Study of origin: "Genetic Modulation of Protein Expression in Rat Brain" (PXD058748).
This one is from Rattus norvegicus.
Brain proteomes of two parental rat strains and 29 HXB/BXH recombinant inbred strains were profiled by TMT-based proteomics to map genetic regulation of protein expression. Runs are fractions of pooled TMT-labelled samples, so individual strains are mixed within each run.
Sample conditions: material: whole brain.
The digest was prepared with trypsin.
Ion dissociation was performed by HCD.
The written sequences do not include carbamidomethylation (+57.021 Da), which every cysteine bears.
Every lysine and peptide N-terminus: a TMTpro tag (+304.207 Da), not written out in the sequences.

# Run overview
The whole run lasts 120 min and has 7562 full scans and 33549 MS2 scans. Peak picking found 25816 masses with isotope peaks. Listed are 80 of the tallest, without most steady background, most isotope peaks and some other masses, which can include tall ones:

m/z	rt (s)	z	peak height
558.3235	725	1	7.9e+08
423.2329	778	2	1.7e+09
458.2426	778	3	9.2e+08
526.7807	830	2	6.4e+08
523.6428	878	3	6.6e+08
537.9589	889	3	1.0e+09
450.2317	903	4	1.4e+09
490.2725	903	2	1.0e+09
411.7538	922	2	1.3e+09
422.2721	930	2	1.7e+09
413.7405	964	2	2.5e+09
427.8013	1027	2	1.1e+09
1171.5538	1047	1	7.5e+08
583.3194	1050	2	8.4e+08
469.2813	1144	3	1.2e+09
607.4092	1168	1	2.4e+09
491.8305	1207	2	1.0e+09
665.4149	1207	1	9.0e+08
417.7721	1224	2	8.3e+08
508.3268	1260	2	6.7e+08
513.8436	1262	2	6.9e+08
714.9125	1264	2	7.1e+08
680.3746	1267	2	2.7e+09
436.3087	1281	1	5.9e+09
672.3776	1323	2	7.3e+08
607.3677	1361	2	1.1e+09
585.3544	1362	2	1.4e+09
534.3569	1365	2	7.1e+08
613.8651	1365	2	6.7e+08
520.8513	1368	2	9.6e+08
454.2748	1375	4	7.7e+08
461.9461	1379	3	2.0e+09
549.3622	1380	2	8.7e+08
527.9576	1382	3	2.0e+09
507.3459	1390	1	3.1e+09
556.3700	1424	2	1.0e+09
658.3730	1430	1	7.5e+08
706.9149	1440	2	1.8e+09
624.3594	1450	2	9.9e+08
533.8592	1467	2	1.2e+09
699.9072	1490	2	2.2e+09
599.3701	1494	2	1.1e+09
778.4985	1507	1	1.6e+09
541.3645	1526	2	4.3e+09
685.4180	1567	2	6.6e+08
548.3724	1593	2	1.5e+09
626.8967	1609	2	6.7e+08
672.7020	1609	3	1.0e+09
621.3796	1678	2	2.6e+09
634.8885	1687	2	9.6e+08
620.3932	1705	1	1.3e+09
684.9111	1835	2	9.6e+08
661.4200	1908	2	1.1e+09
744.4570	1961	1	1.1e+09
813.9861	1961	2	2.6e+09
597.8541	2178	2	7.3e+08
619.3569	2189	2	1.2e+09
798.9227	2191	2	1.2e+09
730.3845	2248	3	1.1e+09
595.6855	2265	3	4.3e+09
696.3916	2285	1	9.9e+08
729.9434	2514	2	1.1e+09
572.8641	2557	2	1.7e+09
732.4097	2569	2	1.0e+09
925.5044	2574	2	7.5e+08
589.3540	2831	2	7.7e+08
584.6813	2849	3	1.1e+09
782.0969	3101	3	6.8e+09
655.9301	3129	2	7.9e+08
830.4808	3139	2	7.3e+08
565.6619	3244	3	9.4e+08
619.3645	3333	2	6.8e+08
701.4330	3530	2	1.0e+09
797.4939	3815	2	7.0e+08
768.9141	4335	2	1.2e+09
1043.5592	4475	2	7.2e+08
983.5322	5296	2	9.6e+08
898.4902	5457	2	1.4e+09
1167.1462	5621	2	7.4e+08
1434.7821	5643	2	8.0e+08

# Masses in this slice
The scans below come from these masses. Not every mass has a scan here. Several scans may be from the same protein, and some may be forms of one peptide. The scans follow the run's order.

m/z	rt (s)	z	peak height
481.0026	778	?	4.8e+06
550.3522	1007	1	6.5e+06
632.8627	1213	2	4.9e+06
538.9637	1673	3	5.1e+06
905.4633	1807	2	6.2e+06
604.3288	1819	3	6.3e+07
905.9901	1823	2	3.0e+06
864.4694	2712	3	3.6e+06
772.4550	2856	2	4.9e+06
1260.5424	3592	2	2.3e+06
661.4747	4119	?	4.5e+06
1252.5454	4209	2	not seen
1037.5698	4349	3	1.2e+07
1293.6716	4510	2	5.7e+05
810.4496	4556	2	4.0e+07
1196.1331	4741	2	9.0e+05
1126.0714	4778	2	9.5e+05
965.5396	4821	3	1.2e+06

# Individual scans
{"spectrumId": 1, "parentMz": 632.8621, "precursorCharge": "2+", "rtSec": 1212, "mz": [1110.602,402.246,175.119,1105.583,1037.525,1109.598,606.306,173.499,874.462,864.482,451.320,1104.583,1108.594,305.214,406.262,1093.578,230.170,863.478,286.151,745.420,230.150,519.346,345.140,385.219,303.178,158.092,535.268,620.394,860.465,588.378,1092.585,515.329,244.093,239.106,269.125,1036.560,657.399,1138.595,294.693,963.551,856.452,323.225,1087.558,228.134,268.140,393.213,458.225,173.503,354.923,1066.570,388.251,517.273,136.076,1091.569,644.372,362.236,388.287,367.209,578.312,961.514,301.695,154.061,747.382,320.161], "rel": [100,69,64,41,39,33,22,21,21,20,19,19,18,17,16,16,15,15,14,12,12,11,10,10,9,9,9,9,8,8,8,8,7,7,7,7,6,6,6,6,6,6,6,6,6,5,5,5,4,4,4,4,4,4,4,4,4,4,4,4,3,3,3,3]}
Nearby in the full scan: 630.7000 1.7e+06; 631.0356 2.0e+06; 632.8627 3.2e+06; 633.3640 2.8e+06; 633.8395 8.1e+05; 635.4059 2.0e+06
Candidate sequences:
#1 TLTQDNIR (99%)
Source protein: Fatty acid 2-hydroxylase (Fa2h, Q2LAM0)
Identified fragments: 402.246 -> y3; 175.119 -> y1; 305.214 -> tag ion; 406.262 -> b1; 863.478 -> b5; 519.346 -> b2; 345.140 -> internal TQD; 385.219 -> y3-NH3; 158.092 -> y1-NH3; 620.394 -> b3; 458.225 -> internal LTQD; 517.273 -> y4

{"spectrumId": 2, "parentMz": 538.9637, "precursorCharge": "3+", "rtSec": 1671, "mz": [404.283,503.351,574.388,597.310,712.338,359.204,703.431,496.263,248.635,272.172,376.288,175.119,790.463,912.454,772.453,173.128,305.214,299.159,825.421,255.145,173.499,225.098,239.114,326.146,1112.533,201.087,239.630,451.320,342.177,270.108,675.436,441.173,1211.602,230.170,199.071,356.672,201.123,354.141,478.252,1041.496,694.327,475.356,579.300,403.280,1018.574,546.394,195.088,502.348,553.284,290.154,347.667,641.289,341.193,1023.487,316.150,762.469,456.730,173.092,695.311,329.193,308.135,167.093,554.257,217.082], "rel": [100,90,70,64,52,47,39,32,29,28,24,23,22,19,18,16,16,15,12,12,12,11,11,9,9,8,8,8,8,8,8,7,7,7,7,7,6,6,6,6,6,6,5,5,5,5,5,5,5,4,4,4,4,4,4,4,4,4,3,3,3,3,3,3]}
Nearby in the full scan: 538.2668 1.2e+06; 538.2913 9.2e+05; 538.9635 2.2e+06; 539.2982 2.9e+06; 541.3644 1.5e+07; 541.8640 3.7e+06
Candidate sequences:
#1 VVAESLDTHSPR (99%)
Source protein: AT hook containing transcription factor 1 (Ahctf1, A0A0G2K160)
Identified fragments: 404.283 -> b1; 503.351 -> b2; 574.388 -> b3; 597.310 -> y5; 712.338 -> y6; 359.204 -> y3; 703.431 -> b4; 496.263 -> y4; 248.635 -> y4²⁺; 272.172 -> y2; 376.288 -> a1; 175.119 -> y1; 790.463 -> b5; 912.454 -> y8; 772.453 -> b5-H2O; 173.128 -> internal SL-CO; 305.214 -> tag ion; 299.159 -> y5²⁺; 825.421 -> y7; 255.145 -> y2-NH3; 225.098 -> internal HS; 239.114 -> internal TH; 326.146 -> internal THS; 1112.533 -> y10; 201.087 -> internal AE; 239.630 -> y4-H2O²⁺; 342.177 -> y3-NH3; 675.436 -> a4; 441.173 -> internal DTHS; 1211.602 -> y11; 199.071 -> internal ES-H2O; 356.672 -> y6²⁺; 201.123 -> internal SL; 354.141 -> internal DTH; 478.252 -> y4-H2O; 1041.496 -> y9; 694.327 -> y6-H2O; 475.356 -> a2; 579.300 -> y5-H2O; 1018.574 -> b7; 546.394 -> a3; 290.154 -> y5-H2O²⁺; 347.667 -> y6-H2O²⁺; 341.193 -> y3-H2O; 1023.487 -> y9-H2O; 316.150 -> internal SLD; 762.469 -> a5; 456.730 -> y8²⁺; 173.092 -> internal AE-CO; 695.311 -> y6-NH3; 308.135 -> internal THS-H2O; 217.082 -> internal ES

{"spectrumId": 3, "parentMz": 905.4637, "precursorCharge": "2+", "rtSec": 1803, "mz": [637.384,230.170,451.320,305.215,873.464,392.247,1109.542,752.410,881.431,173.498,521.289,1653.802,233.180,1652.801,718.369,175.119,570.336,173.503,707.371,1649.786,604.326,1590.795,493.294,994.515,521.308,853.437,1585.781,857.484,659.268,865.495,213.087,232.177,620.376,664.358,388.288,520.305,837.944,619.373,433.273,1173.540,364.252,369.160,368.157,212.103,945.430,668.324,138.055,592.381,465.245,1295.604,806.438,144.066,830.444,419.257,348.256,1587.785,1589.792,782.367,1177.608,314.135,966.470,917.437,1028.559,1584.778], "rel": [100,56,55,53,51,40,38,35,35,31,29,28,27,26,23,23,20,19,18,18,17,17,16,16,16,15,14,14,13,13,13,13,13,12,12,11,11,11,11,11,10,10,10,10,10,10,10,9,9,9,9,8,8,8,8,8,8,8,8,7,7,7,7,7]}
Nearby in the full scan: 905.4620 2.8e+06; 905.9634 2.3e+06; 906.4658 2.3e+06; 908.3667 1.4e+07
Candidate sequences:
#1 SEM(+15.99)NYIDGEK (99%)
Source protein: Sorbin and SH3 domain containing 1 (Sorbs1, A0ABK0LDC1)
Identified fragments: 637.384 -> y3; 451.320 -> y1; 305.215 -> tag ion; 873.464 -> parent-CH4SO²⁺; 392.247 -> b1; 1109.542 -> b7-CH4SO; 752.410 -> y4; 881.431 -> b5-CH4SO; 521.289 -> b2; 718.369 -> b4-CH4SO; 604.326 -> b3-CH4SO; 493.294 -> a2; 994.515 -> b6-CH4SO; 865.495 -> y5; 619.373 -> y3-H2O; 1173.540 -> b7; 364.252 -> a1; 945.430 -> b5; 668.324 -> b3; 1295.604 -> b9-CH4SO; 782.367 -> b4; 917.437 -> a5; 1028.559 -> y6

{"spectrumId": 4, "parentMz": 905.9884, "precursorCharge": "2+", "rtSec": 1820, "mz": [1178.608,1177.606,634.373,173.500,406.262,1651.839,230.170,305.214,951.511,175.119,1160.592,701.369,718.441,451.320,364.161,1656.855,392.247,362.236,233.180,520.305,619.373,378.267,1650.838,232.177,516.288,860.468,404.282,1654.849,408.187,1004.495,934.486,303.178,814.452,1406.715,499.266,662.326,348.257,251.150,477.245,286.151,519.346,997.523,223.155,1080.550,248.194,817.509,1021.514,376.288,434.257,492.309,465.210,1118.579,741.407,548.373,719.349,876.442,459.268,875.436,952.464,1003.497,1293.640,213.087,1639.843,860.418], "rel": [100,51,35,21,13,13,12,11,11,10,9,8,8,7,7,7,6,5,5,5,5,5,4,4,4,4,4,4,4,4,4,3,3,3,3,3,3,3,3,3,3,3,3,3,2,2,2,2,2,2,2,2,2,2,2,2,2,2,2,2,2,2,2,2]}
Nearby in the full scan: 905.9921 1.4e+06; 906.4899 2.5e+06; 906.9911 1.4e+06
Candidate sequences:
#1 TLDPEHLGQGGVQR (99%)
Source protein: Complement C3 (C3, A6KQR3)
Identified fragments: 1177.606 -> y11; 634.373 -> b3; 406.262 -> b1; 305.214 -> tag ion; 951.511 -> y9; 175.119 -> y1; 701.369 -> y7; 364.161 -> internal PEH; 378.267 -> a1; 516.288 -> y5; 860.468 -> b5; 934.486 -> y9-NH3; 303.178 -> y2; 814.452 -> y8; 499.266 -> y5-NH3; 662.326 -> internal PEHLGQ; 477.245 -> internal PEHL; 286.151 -> y2-NH3; 519.346 -> b2; 997.523 -> b6; 1080.550 -> y10; 459.268 -> y4

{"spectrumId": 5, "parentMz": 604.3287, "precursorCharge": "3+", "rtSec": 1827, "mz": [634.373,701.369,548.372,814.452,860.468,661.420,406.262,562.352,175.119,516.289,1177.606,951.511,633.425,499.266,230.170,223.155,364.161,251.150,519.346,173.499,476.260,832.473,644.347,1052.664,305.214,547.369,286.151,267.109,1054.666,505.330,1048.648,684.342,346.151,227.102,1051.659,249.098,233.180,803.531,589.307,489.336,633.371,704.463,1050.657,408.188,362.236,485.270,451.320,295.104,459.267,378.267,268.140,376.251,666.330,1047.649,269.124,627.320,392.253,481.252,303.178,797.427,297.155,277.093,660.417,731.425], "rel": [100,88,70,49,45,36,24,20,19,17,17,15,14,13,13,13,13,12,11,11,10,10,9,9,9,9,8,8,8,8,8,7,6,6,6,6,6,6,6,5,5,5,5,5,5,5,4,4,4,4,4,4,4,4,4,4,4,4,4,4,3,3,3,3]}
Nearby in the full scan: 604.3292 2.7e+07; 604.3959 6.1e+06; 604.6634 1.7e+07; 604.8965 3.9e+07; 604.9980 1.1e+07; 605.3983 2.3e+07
Same neutral mass as scan 4, in a different charge state and at about the same time. Shared peaks include scan 4's y1, y2, y4, y5, y7, y8, y9 and y11.
Candidate sequences:
#1 TLDPEHLGQGGVQR (99%)
Source protein: Complement C3 (C3, A6KQR3)
Identified fragments: 634.373 -> b3; 701.369 -> y7; 814.452 -> y8; 860.468 -> b5; 406.262 -> b1; 175.119 -> y1; 516.289 -> y5; 1177.606 -> y11; 951.511 -> y9; 499.266 -> b6²⁺; 223.155 -> internal HL-CO; 364.161 -> internal PEH; 251.150 -> internal HL; 519.346 -> b2; 476.260 -> y9²⁺; 832.473 -> a5; 644.347 -> y6; 305.214 -> tag ion; 286.151 -> y2-NH3; 267.109 -> internal EH; 684.342 -> y7-NH3; 346.151 -> internal PEH-H2O; 227.102 -> internal PE; 249.098 -> internal EH-H2O; 589.307 -> y11²⁺; 459.267 -> y4; 378.267 -> a1; 627.320 -> y6-NH3; 303.178 -> y2; 797.427 -> y8-NH3; 731.425 -> b4

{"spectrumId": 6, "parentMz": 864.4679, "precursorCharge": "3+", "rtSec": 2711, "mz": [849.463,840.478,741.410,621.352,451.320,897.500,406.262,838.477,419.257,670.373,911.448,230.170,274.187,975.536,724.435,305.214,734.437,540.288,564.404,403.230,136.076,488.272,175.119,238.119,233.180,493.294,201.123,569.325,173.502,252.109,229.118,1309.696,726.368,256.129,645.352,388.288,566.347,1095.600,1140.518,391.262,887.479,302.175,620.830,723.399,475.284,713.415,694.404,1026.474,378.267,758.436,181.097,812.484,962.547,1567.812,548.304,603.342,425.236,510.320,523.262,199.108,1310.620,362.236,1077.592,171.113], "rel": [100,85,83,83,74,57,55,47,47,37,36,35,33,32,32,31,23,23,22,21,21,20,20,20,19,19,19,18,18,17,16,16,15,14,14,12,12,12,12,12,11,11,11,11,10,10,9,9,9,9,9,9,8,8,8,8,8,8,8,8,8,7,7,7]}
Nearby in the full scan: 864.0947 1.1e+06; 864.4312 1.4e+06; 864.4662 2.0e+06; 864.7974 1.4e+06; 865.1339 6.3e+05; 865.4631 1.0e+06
Candidate sequences:
#1 TYTAVGPTYSTAVHNCLK (99%)
Source protein: Dual specificity calcium/calmodulin-dependent 3',5'-cyclic nucleotide phosphodiesterase 1B (Pde1b, Q01066)
Identified fragments: 840.478 -> b5; 741.410 -> b4; 451.320 -> y1; 897.500 -> b6; 406.262 -> b1; 838.477 -> y4; 670.373 -> b3; 975.536 -> y5; 724.435 -> y3; 305.214 -> tag ion; 564.404 -> y2; 136.076 -> Y immonium; 488.272 -> y5²⁺; 238.119 -> internal GPT-H2O; 569.325 -> b2; 252.109 -> internal HN; 256.129 -> internal GPT; 1095.600 -> b8; 723.399 -> b4-H2O; 713.415 -> a4; 378.267 -> a1; 181.097 -> internal PT-H2O; 812.484 -> a5; 199.108 -> internal PT; 1077.592 -> b8-H2O; 171.113 -> internal AV
Probably mixed in: TSQIDISSGSGLNDGQWHEVR (3+), giving 175.119 -> y1; 274.187 -> y2; 403.230 -> y3; 493.294 -> b2; 540.288 -> y4; 621.352 -> b3; 726.368 -> y5; 734.437 -> b4; 849.463 -> b5; 911.448 -> y7; 962.547 -> b6; 1026.474 -> y8; 1140.518 -> y9; 1310.620 -> y11

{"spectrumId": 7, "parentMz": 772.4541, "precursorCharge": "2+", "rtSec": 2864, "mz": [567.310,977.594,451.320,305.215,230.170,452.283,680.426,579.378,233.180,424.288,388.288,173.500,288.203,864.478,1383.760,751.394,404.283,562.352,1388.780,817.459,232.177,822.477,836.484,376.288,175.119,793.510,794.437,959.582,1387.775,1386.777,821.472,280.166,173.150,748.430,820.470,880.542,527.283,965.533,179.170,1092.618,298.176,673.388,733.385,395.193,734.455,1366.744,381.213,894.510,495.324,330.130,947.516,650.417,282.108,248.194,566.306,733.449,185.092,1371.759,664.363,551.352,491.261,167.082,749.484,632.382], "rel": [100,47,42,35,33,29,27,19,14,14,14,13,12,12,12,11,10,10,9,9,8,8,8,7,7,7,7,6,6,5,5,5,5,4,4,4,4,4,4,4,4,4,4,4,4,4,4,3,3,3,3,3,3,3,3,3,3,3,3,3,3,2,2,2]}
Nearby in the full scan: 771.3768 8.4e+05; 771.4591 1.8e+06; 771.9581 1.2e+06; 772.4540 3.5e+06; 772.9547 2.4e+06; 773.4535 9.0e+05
Candidate sequences:
#1 FDPSLTQK (99%)
Source protein: Serpin family F member 2 (Serpinf2, A0A8I6AQI7)
Identified fragments: 567.310 -> b2; 977.594 -> y6; 451.320 -> y1; 305.215 -> tag ion; 452.283 -> b1; 680.426 -> y3; 579.378 -> y2; 424.288 -> a1; 864.478 -> b5; 751.394 -> b4; 562.352 -> y2-NH3; 836.484 -> a5; 793.510 -> y4; 959.582 -> y6-H2O; 280.166 -> internal PSL-H2O; 880.542 -> y5; 527.283 -> internal PSLTQ; 965.533 -> b6; 1092.618 -> y7; 298.176 -> internal PSL; 733.385 -> b4-H2O; 947.516 -> b6-H2O; 185.092 -> internal PS; 664.363 -> b3; 167.082 -> internal PS-H2O

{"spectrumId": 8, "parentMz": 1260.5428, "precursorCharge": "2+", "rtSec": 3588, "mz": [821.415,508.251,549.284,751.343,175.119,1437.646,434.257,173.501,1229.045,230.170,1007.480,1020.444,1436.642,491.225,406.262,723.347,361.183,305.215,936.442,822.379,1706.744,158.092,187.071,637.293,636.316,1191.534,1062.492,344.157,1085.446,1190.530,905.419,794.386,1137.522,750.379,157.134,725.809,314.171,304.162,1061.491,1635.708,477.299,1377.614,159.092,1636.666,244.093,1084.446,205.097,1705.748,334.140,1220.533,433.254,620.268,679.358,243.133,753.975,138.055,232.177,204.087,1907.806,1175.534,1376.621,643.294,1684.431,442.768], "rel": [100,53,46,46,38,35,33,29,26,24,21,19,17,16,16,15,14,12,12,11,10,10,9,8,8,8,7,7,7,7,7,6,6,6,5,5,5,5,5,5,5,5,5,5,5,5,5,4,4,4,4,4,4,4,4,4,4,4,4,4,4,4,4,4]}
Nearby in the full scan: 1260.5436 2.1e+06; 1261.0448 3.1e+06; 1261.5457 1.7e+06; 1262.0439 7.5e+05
Candidate sequences:
#1 EDSDAM(+15.99)DWNEADALEFGER (99%)
Source protein: Olfactory marker protein (Omp, P08523)
Identified fragments: 821.415 -> y7; 508.251 -> y4; 549.284 -> b2; 751.343 -> b4; 175.119 -> y1; 434.257 -> b1; 1007.480 -> y9; 1020.444 -> b7-CH4SO; 1436.642 -> y12; 491.225 -> y4-NH3; 406.262 -> a1; 723.347 -> a4; 361.183 -> y3; 305.215 -> tag ion; 936.442 -> y8; 822.379 -> b5; 158.092 -> y1-NH3; 187.071 -> internal DA; 637.293 -> y5; 636.316 -> b3; 344.157 -> y3-NH3; 905.419 -> b6-CH4SO; 794.386 -> a5; 750.379 -> y6; 314.171 -> internal ALE; 304.162 -> y2; 159.092 -> W immonium; 244.093 -> internal NE; 1084.446 -> b7; 205.097 -> internal FG; 1705.748 -> y15-CH4SO; 334.140 -> internal EFG; 620.268 -> y5-NH3; 243.133 -> internal LE; 1907.806 -> y17-CH4SO

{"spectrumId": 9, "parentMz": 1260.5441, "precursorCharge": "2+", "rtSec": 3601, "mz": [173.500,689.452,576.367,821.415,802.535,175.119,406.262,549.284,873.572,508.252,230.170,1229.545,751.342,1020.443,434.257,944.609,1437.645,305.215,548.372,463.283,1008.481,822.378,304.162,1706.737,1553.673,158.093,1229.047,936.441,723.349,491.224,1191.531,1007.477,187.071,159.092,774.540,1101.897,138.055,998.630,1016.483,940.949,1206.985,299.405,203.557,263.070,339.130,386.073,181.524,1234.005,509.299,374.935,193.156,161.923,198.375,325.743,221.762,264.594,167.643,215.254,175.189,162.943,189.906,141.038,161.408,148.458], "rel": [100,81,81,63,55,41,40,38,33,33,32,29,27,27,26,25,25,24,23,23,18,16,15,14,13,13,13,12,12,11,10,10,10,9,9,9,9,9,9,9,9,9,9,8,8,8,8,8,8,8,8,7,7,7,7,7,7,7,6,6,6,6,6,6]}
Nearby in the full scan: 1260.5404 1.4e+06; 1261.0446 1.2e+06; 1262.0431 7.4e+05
Same precursor as scan 8 and at about the same time. The peaks in common include scan 8's b4, b5, y1, y2, y4, y7, y8 and y9.
Candidate sequences:
#1 EDSDAM(+15.99)DWNEADALEFGER (99%)
Source protein: Olfactory marker protein (Omp, P08523)
Identified fragments: 821.415 -> y7; 175.119 -> y1; 406.262 -> a1; 549.284 -> b2; 508.252 -> y4; 751.342 -> b4; 1020.443 -> b7-CH4SO; 434.257 -> b1; 305.215 -> tag ion; 822.378 -> b5; 304.162 -> y2; 158.093 -> y1-NH3; 936.441 -> y8; 723.349 -> a4; 491.224 -> y4-NH3; 1007.477 -> y9; 159.092 -> W immonium

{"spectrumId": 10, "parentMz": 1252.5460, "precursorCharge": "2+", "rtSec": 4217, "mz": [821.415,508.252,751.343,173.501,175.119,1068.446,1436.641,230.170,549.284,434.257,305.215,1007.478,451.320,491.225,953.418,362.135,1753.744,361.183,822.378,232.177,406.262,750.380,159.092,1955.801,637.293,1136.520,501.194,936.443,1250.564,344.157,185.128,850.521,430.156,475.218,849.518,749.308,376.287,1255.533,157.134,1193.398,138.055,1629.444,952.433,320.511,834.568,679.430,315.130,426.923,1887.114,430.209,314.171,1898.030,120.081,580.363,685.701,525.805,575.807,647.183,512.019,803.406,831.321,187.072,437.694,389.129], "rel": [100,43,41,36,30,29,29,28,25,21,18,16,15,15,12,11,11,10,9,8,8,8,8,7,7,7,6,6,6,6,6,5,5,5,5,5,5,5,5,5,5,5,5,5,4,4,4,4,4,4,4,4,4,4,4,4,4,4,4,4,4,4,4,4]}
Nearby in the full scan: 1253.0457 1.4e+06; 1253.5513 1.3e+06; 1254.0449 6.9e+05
Against scan 8, the neutral mass is about 15.99 Da lighter. Recurring here: scan 8's y3, y4, y5, y6, y7, y8, y9 and y12. Shifted by that mass: that scan's b7 to 1068.446.
Candidate sequences:
#1 EDSDAMDWNEADALEFGER (99%)
Source protein: Olfactory marker protein (Omp, P08523)
Identified fragments: 821.415 -> y7; 508.252 -> y4; 751.343 -> b4; 175.119 -> y1; 1068.446 -> b7; 1436.641 -> y12; 549.284 -> b2; 434.257 -> b1; 305.215 -> tag ion; 1007.478 -> y9; 491.225 -> y4-NH3; 953.418 -> b6; 1753.744 -> y15; 361.183 -> y3; 822.378 -> b5; 406.262 -> a1; 750.380 -> y6; 159.092 -> W immonium; 1955.801 -> y17; 637.293 -> y5; 1136.520 -> y10; 936.443 -> y8; 1250.564 -> y11; 344.157 -> y3-NH3; 185.128 -> internal AL; 430.156 -> internal NEAD; 157.134 -> internal AL-CO; 315.130 -> internal NEA; 314.171 -> internal ALE; 120.081 -> F immonium; 803.406 -> y7-H2O; 187.072 -> internal DA; 389.129 -> internal DSDA

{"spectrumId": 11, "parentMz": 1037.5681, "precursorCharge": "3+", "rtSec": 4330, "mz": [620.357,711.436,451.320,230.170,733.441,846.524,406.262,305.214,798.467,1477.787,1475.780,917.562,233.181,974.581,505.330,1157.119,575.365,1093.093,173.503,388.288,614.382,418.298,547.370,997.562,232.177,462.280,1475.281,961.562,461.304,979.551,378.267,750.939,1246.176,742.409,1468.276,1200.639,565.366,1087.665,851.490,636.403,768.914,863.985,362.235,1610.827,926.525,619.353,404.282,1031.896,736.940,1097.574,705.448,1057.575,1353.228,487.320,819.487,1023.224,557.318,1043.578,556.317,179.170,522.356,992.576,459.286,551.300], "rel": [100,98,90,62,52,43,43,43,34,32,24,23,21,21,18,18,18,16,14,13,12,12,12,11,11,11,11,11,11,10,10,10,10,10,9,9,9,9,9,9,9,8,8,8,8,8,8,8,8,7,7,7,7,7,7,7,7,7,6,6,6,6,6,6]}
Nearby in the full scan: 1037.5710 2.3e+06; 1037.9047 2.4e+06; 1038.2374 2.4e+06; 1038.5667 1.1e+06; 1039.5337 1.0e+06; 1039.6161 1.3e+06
Candidate sequences:
#1 TVDLLAGLGAERPETANTAQSPYK (99%)
Source protein: Trafficking protein particle complex subunit 10 (Trappc10, F1MAQ4)
Identified fragments: 620.357 -> b3; 711.436 -> y3; 451.320 -> y1; 733.441 -> b4; 846.524 -> b5; 406.262 -> b1; 305.214 -> tag ion; 798.467 -> y4; 917.562 -> b6; 974.581 -> b7; 505.330 -> b2; 1157.119 -> b20²⁺; 1093.093 -> b19²⁺; 614.382 -> y2; 997.562 -> y6; 979.551 -> y6-H2O; 378.267 -> a1; 750.939 -> b12²⁺; 1246.176 -> y21²⁺; 1200.639 -> b21²⁺; 1087.665 -> b8; 863.985 -> b14²⁺; 1610.827 -> y12; 926.525 -> y5; 1031.896 -> parent-NH3³⁺; 1097.574 -> y18²⁺; 705.448 -> a4; 1057.575 -> b18²⁺; 1353.228 -> y23²⁺; 487.320 -> b2-H2O

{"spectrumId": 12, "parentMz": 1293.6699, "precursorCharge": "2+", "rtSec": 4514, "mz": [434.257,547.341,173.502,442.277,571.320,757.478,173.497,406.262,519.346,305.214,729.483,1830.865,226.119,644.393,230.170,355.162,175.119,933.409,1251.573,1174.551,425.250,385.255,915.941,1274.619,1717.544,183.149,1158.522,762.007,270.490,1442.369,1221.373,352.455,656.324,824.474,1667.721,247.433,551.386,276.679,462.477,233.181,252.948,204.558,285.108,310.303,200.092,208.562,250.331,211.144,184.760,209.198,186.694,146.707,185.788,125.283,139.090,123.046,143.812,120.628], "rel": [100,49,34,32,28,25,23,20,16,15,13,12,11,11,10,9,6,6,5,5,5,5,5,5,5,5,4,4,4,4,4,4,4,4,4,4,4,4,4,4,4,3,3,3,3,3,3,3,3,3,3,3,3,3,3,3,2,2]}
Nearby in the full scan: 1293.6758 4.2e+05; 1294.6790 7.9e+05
Candidate sequences:
#1 ELPLPQETTVQLSCDEGPLR (99%)
Source protein: Immunoglobulin superfamily, DCC subclass, member 4 (Igdcc4, A0ABK0LS12)
Identified fragments: 434.257 -> b1; 547.341 -> b2; 442.277 -> y4; 571.320 -> y5; 757.478 -> b4; 406.262 -> a1; 519.346 -> a2; 305.214 -> tag ion; 729.483 -> a4; 226.119 -> internal PQ; 644.393 -> b3; 355.162 -> internal PQE; 175.119 -> y1; 933.409 -> y8; 1174.551 -> y10; 425.250 -> y4-NH3; 385.255 -> y3; 183.149 -> internal LP-CO; 656.324 -> internal PQETTV; 211.144 -> internal LP

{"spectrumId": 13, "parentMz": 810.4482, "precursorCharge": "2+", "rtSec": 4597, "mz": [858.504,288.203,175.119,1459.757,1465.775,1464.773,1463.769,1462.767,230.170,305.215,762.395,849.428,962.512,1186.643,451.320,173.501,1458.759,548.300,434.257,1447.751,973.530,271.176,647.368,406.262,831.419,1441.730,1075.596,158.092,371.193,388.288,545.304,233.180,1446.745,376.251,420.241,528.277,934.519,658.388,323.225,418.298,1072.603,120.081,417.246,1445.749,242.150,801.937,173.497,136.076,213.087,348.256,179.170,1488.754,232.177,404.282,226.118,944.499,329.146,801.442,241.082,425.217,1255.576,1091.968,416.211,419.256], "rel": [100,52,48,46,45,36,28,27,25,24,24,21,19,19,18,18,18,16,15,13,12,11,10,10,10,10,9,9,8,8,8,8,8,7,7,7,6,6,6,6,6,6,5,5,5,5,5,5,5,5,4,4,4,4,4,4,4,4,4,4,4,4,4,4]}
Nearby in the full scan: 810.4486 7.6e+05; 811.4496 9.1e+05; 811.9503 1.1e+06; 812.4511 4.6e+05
Candidate sequences:
#1 ENVDSLIQELR (99%)
Source protein: Vacuolar protein sorting-associated protein 45 (Vps45, O08700)
Identified fragments: 858.504 -> y7; 288.203 -> y2; 175.119 -> y1; 305.215 -> tag ion; 762.395 -> b4; 849.428 -> b5; 962.512 -> b6; 1186.643 -> y10; 548.300 -> b2; 434.257 -> b1; 973.530 -> y8; 271.176 -> y2-NH3; 647.368 -> b3; 406.262 -> a1; 831.419 -> b5-H2O; 1075.596 -> b7; 158.092 -> y1-NH3; 371.193 -> internal IQE; 545.304 -> y4; 528.277 -> y4-NH3; 934.519 -> a6; 658.388 -> y5; 1072.603 -> y9; 417.246 -> y3; 242.150 -> internal IQ; 801.937 -> parent-NH3²⁺; 944.499 -> b6-H2O; 329.146 -> internal NVD; 801.442 -> parent-H2O²⁺

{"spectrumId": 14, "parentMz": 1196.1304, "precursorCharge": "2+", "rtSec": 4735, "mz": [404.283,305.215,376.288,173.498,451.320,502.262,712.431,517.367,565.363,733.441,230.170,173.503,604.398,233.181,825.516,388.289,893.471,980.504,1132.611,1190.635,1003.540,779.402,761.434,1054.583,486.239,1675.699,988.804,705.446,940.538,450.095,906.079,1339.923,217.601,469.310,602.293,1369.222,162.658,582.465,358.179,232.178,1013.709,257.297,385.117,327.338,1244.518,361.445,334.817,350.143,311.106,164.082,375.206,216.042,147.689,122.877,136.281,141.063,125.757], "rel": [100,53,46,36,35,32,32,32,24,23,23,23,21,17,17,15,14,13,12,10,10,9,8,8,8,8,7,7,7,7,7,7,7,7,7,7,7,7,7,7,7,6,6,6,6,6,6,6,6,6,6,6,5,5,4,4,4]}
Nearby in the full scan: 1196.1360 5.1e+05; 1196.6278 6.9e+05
Candidate sequences:
#1 VLSECSPLM(+15.99)NDIFNK (99%)
Source protein: Coatomer subunit beta (Copb1, P23514)
Identified fragments: 404.283 -> b1; 305.215 -> tag ion; 376.288 -> a1; 451.320 -> y1; 712.431 -> y3; 517.367 -> b2; 565.363 -> y2; 733.441 -> b4; 604.398 -> b3; 825.516 -> y4; 893.471 -> b5; 980.504 -> b6; 1190.635 -> b8; 1054.583 -> y6; 705.446 -> a4; 940.538 -> y5; 358.179 -> internal PLM(+15.99)

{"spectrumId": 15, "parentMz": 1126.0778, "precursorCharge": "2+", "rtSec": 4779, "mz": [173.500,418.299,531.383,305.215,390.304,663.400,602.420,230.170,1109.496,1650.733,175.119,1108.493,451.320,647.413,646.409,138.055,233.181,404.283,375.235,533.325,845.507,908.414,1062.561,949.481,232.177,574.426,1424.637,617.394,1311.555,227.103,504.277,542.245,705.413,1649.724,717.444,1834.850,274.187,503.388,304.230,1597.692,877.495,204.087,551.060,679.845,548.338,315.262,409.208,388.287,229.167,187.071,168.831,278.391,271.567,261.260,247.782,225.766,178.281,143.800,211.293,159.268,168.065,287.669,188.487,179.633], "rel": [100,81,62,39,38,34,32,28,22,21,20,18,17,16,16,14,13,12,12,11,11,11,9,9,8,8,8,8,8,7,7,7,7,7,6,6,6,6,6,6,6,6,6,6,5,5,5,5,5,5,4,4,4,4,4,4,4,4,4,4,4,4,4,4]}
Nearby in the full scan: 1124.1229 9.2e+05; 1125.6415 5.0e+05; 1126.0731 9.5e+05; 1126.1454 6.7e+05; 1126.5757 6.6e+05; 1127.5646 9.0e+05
Candidate sequences:
#1 LLAPELSDAESMGEETVR (99%)
Source protein: PIH1 domain-containing protein 1 (Pih1d1, Q4V7F5)
Identified fragments: 418.299 -> b1; 531.383 -> b2; 305.215 -> tag ion; 390.304 -> a1; 602.420 -> b3; 1109.496 -> y10 13C; 175.119 -> y1; 1108.493 -> y10; 375.235 -> y3; 908.414 -> y8; 574.426 -> a3; 504.277 -> y4; 542.245 -> internal PELSD; 1649.724 -> y15; 274.187 -> y2; 503.388 -> a2

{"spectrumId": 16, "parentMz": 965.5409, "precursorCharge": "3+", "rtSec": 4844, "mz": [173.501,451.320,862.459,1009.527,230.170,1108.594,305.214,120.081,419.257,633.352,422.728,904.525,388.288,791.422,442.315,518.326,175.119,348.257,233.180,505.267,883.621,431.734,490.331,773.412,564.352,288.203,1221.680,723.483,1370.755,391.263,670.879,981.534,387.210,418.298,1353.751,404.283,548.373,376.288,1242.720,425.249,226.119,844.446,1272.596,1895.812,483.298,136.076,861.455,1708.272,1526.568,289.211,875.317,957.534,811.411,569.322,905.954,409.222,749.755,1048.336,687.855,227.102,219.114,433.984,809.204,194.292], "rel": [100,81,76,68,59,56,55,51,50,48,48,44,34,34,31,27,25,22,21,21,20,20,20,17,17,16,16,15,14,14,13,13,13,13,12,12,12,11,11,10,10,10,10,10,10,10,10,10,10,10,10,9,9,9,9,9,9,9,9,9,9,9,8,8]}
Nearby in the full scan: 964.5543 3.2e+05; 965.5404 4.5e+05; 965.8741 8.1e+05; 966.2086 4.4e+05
Candidate sequences:
#1 NVDGTAFVIFGVQDEDKK (99%)
Source protein: Complement C3 (C3, A6KQR3)
Identified fragments: 451.320 -> y1; 862.459 -> b6; 1009.527 -> b7; 1108.594 -> b8; 305.214 -> tag ion; 120.081 -> F immonium; 419.257 -> b1; 633.352 -> b3; 791.422 -> b5; 442.315 -> y2²⁺; 518.326 -> b2; 883.621 -> y2; 490.331 -> a2; 773.412 -> b5-H2O; 564.352 -> y4²⁺; 1221.680 -> b9; 391.263 -> a1; 981.534 -> a7; 1353.751 -> y6-NH3; 1242.720 -> y5; 844.446 -> b6-H2O; 219.114 -> internal AF

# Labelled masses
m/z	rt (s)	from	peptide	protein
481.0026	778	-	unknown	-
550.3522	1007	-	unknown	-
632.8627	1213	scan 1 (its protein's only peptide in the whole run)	TLTQDNIR	Fa2h (rests on one peptide)
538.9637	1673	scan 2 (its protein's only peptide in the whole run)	VVAESLDTHSPR	Ahctf1 (rests on one peptide)
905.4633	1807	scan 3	SEM(+15.99)NYIDGEK	Sorbs1
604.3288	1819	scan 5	TLDPEHLGQGGVQR	Complement C3 (A6KQR3)
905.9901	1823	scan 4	TLDPEHLGQGGVQR	Complement C3 (A6KQR3)
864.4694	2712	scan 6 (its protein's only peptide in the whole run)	TYTAVGPTYSTAVHNCLK	Pde1b (rests on one peptide)
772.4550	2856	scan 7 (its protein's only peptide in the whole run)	FDPSLTQK	Serpinf2 (rests on one peptide)
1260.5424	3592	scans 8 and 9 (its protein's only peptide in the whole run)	EDSDAM(+15.99)DWNEADALEFGER	Omp (rests on one peptide)
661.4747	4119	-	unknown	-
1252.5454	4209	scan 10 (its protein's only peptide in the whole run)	EDSDAMDWNEADALEFGER	Omp (rests on one peptide)
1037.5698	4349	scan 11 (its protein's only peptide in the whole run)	TVDLLAGLGAERPETANTAQSPYK	Trappc10 (rests on one peptide)
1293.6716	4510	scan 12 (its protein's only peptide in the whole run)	ELPLPQETTVQLSCDEGPLR	Igdcc4 (rests on one peptide)
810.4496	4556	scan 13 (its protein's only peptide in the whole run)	ENVDSLIQELR	Vps45 (rests on one peptide)
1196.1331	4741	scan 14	VLSECSPLM(+15.99)NDIFNK	Copb1
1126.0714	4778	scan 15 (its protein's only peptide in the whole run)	LLAPELSDAESMGEETVR	Pih1d1 (rests on one peptide)
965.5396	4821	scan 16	NVDGTAFVIFGVQDEDKK	Complement C3 (A6KQR3)

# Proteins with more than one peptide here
- Scans 4, 5 and 16: 2 peptides of Complement C3 (C3, A6KQR3). These scans cover residues 264-281 and 946-959 of its 1663 residues.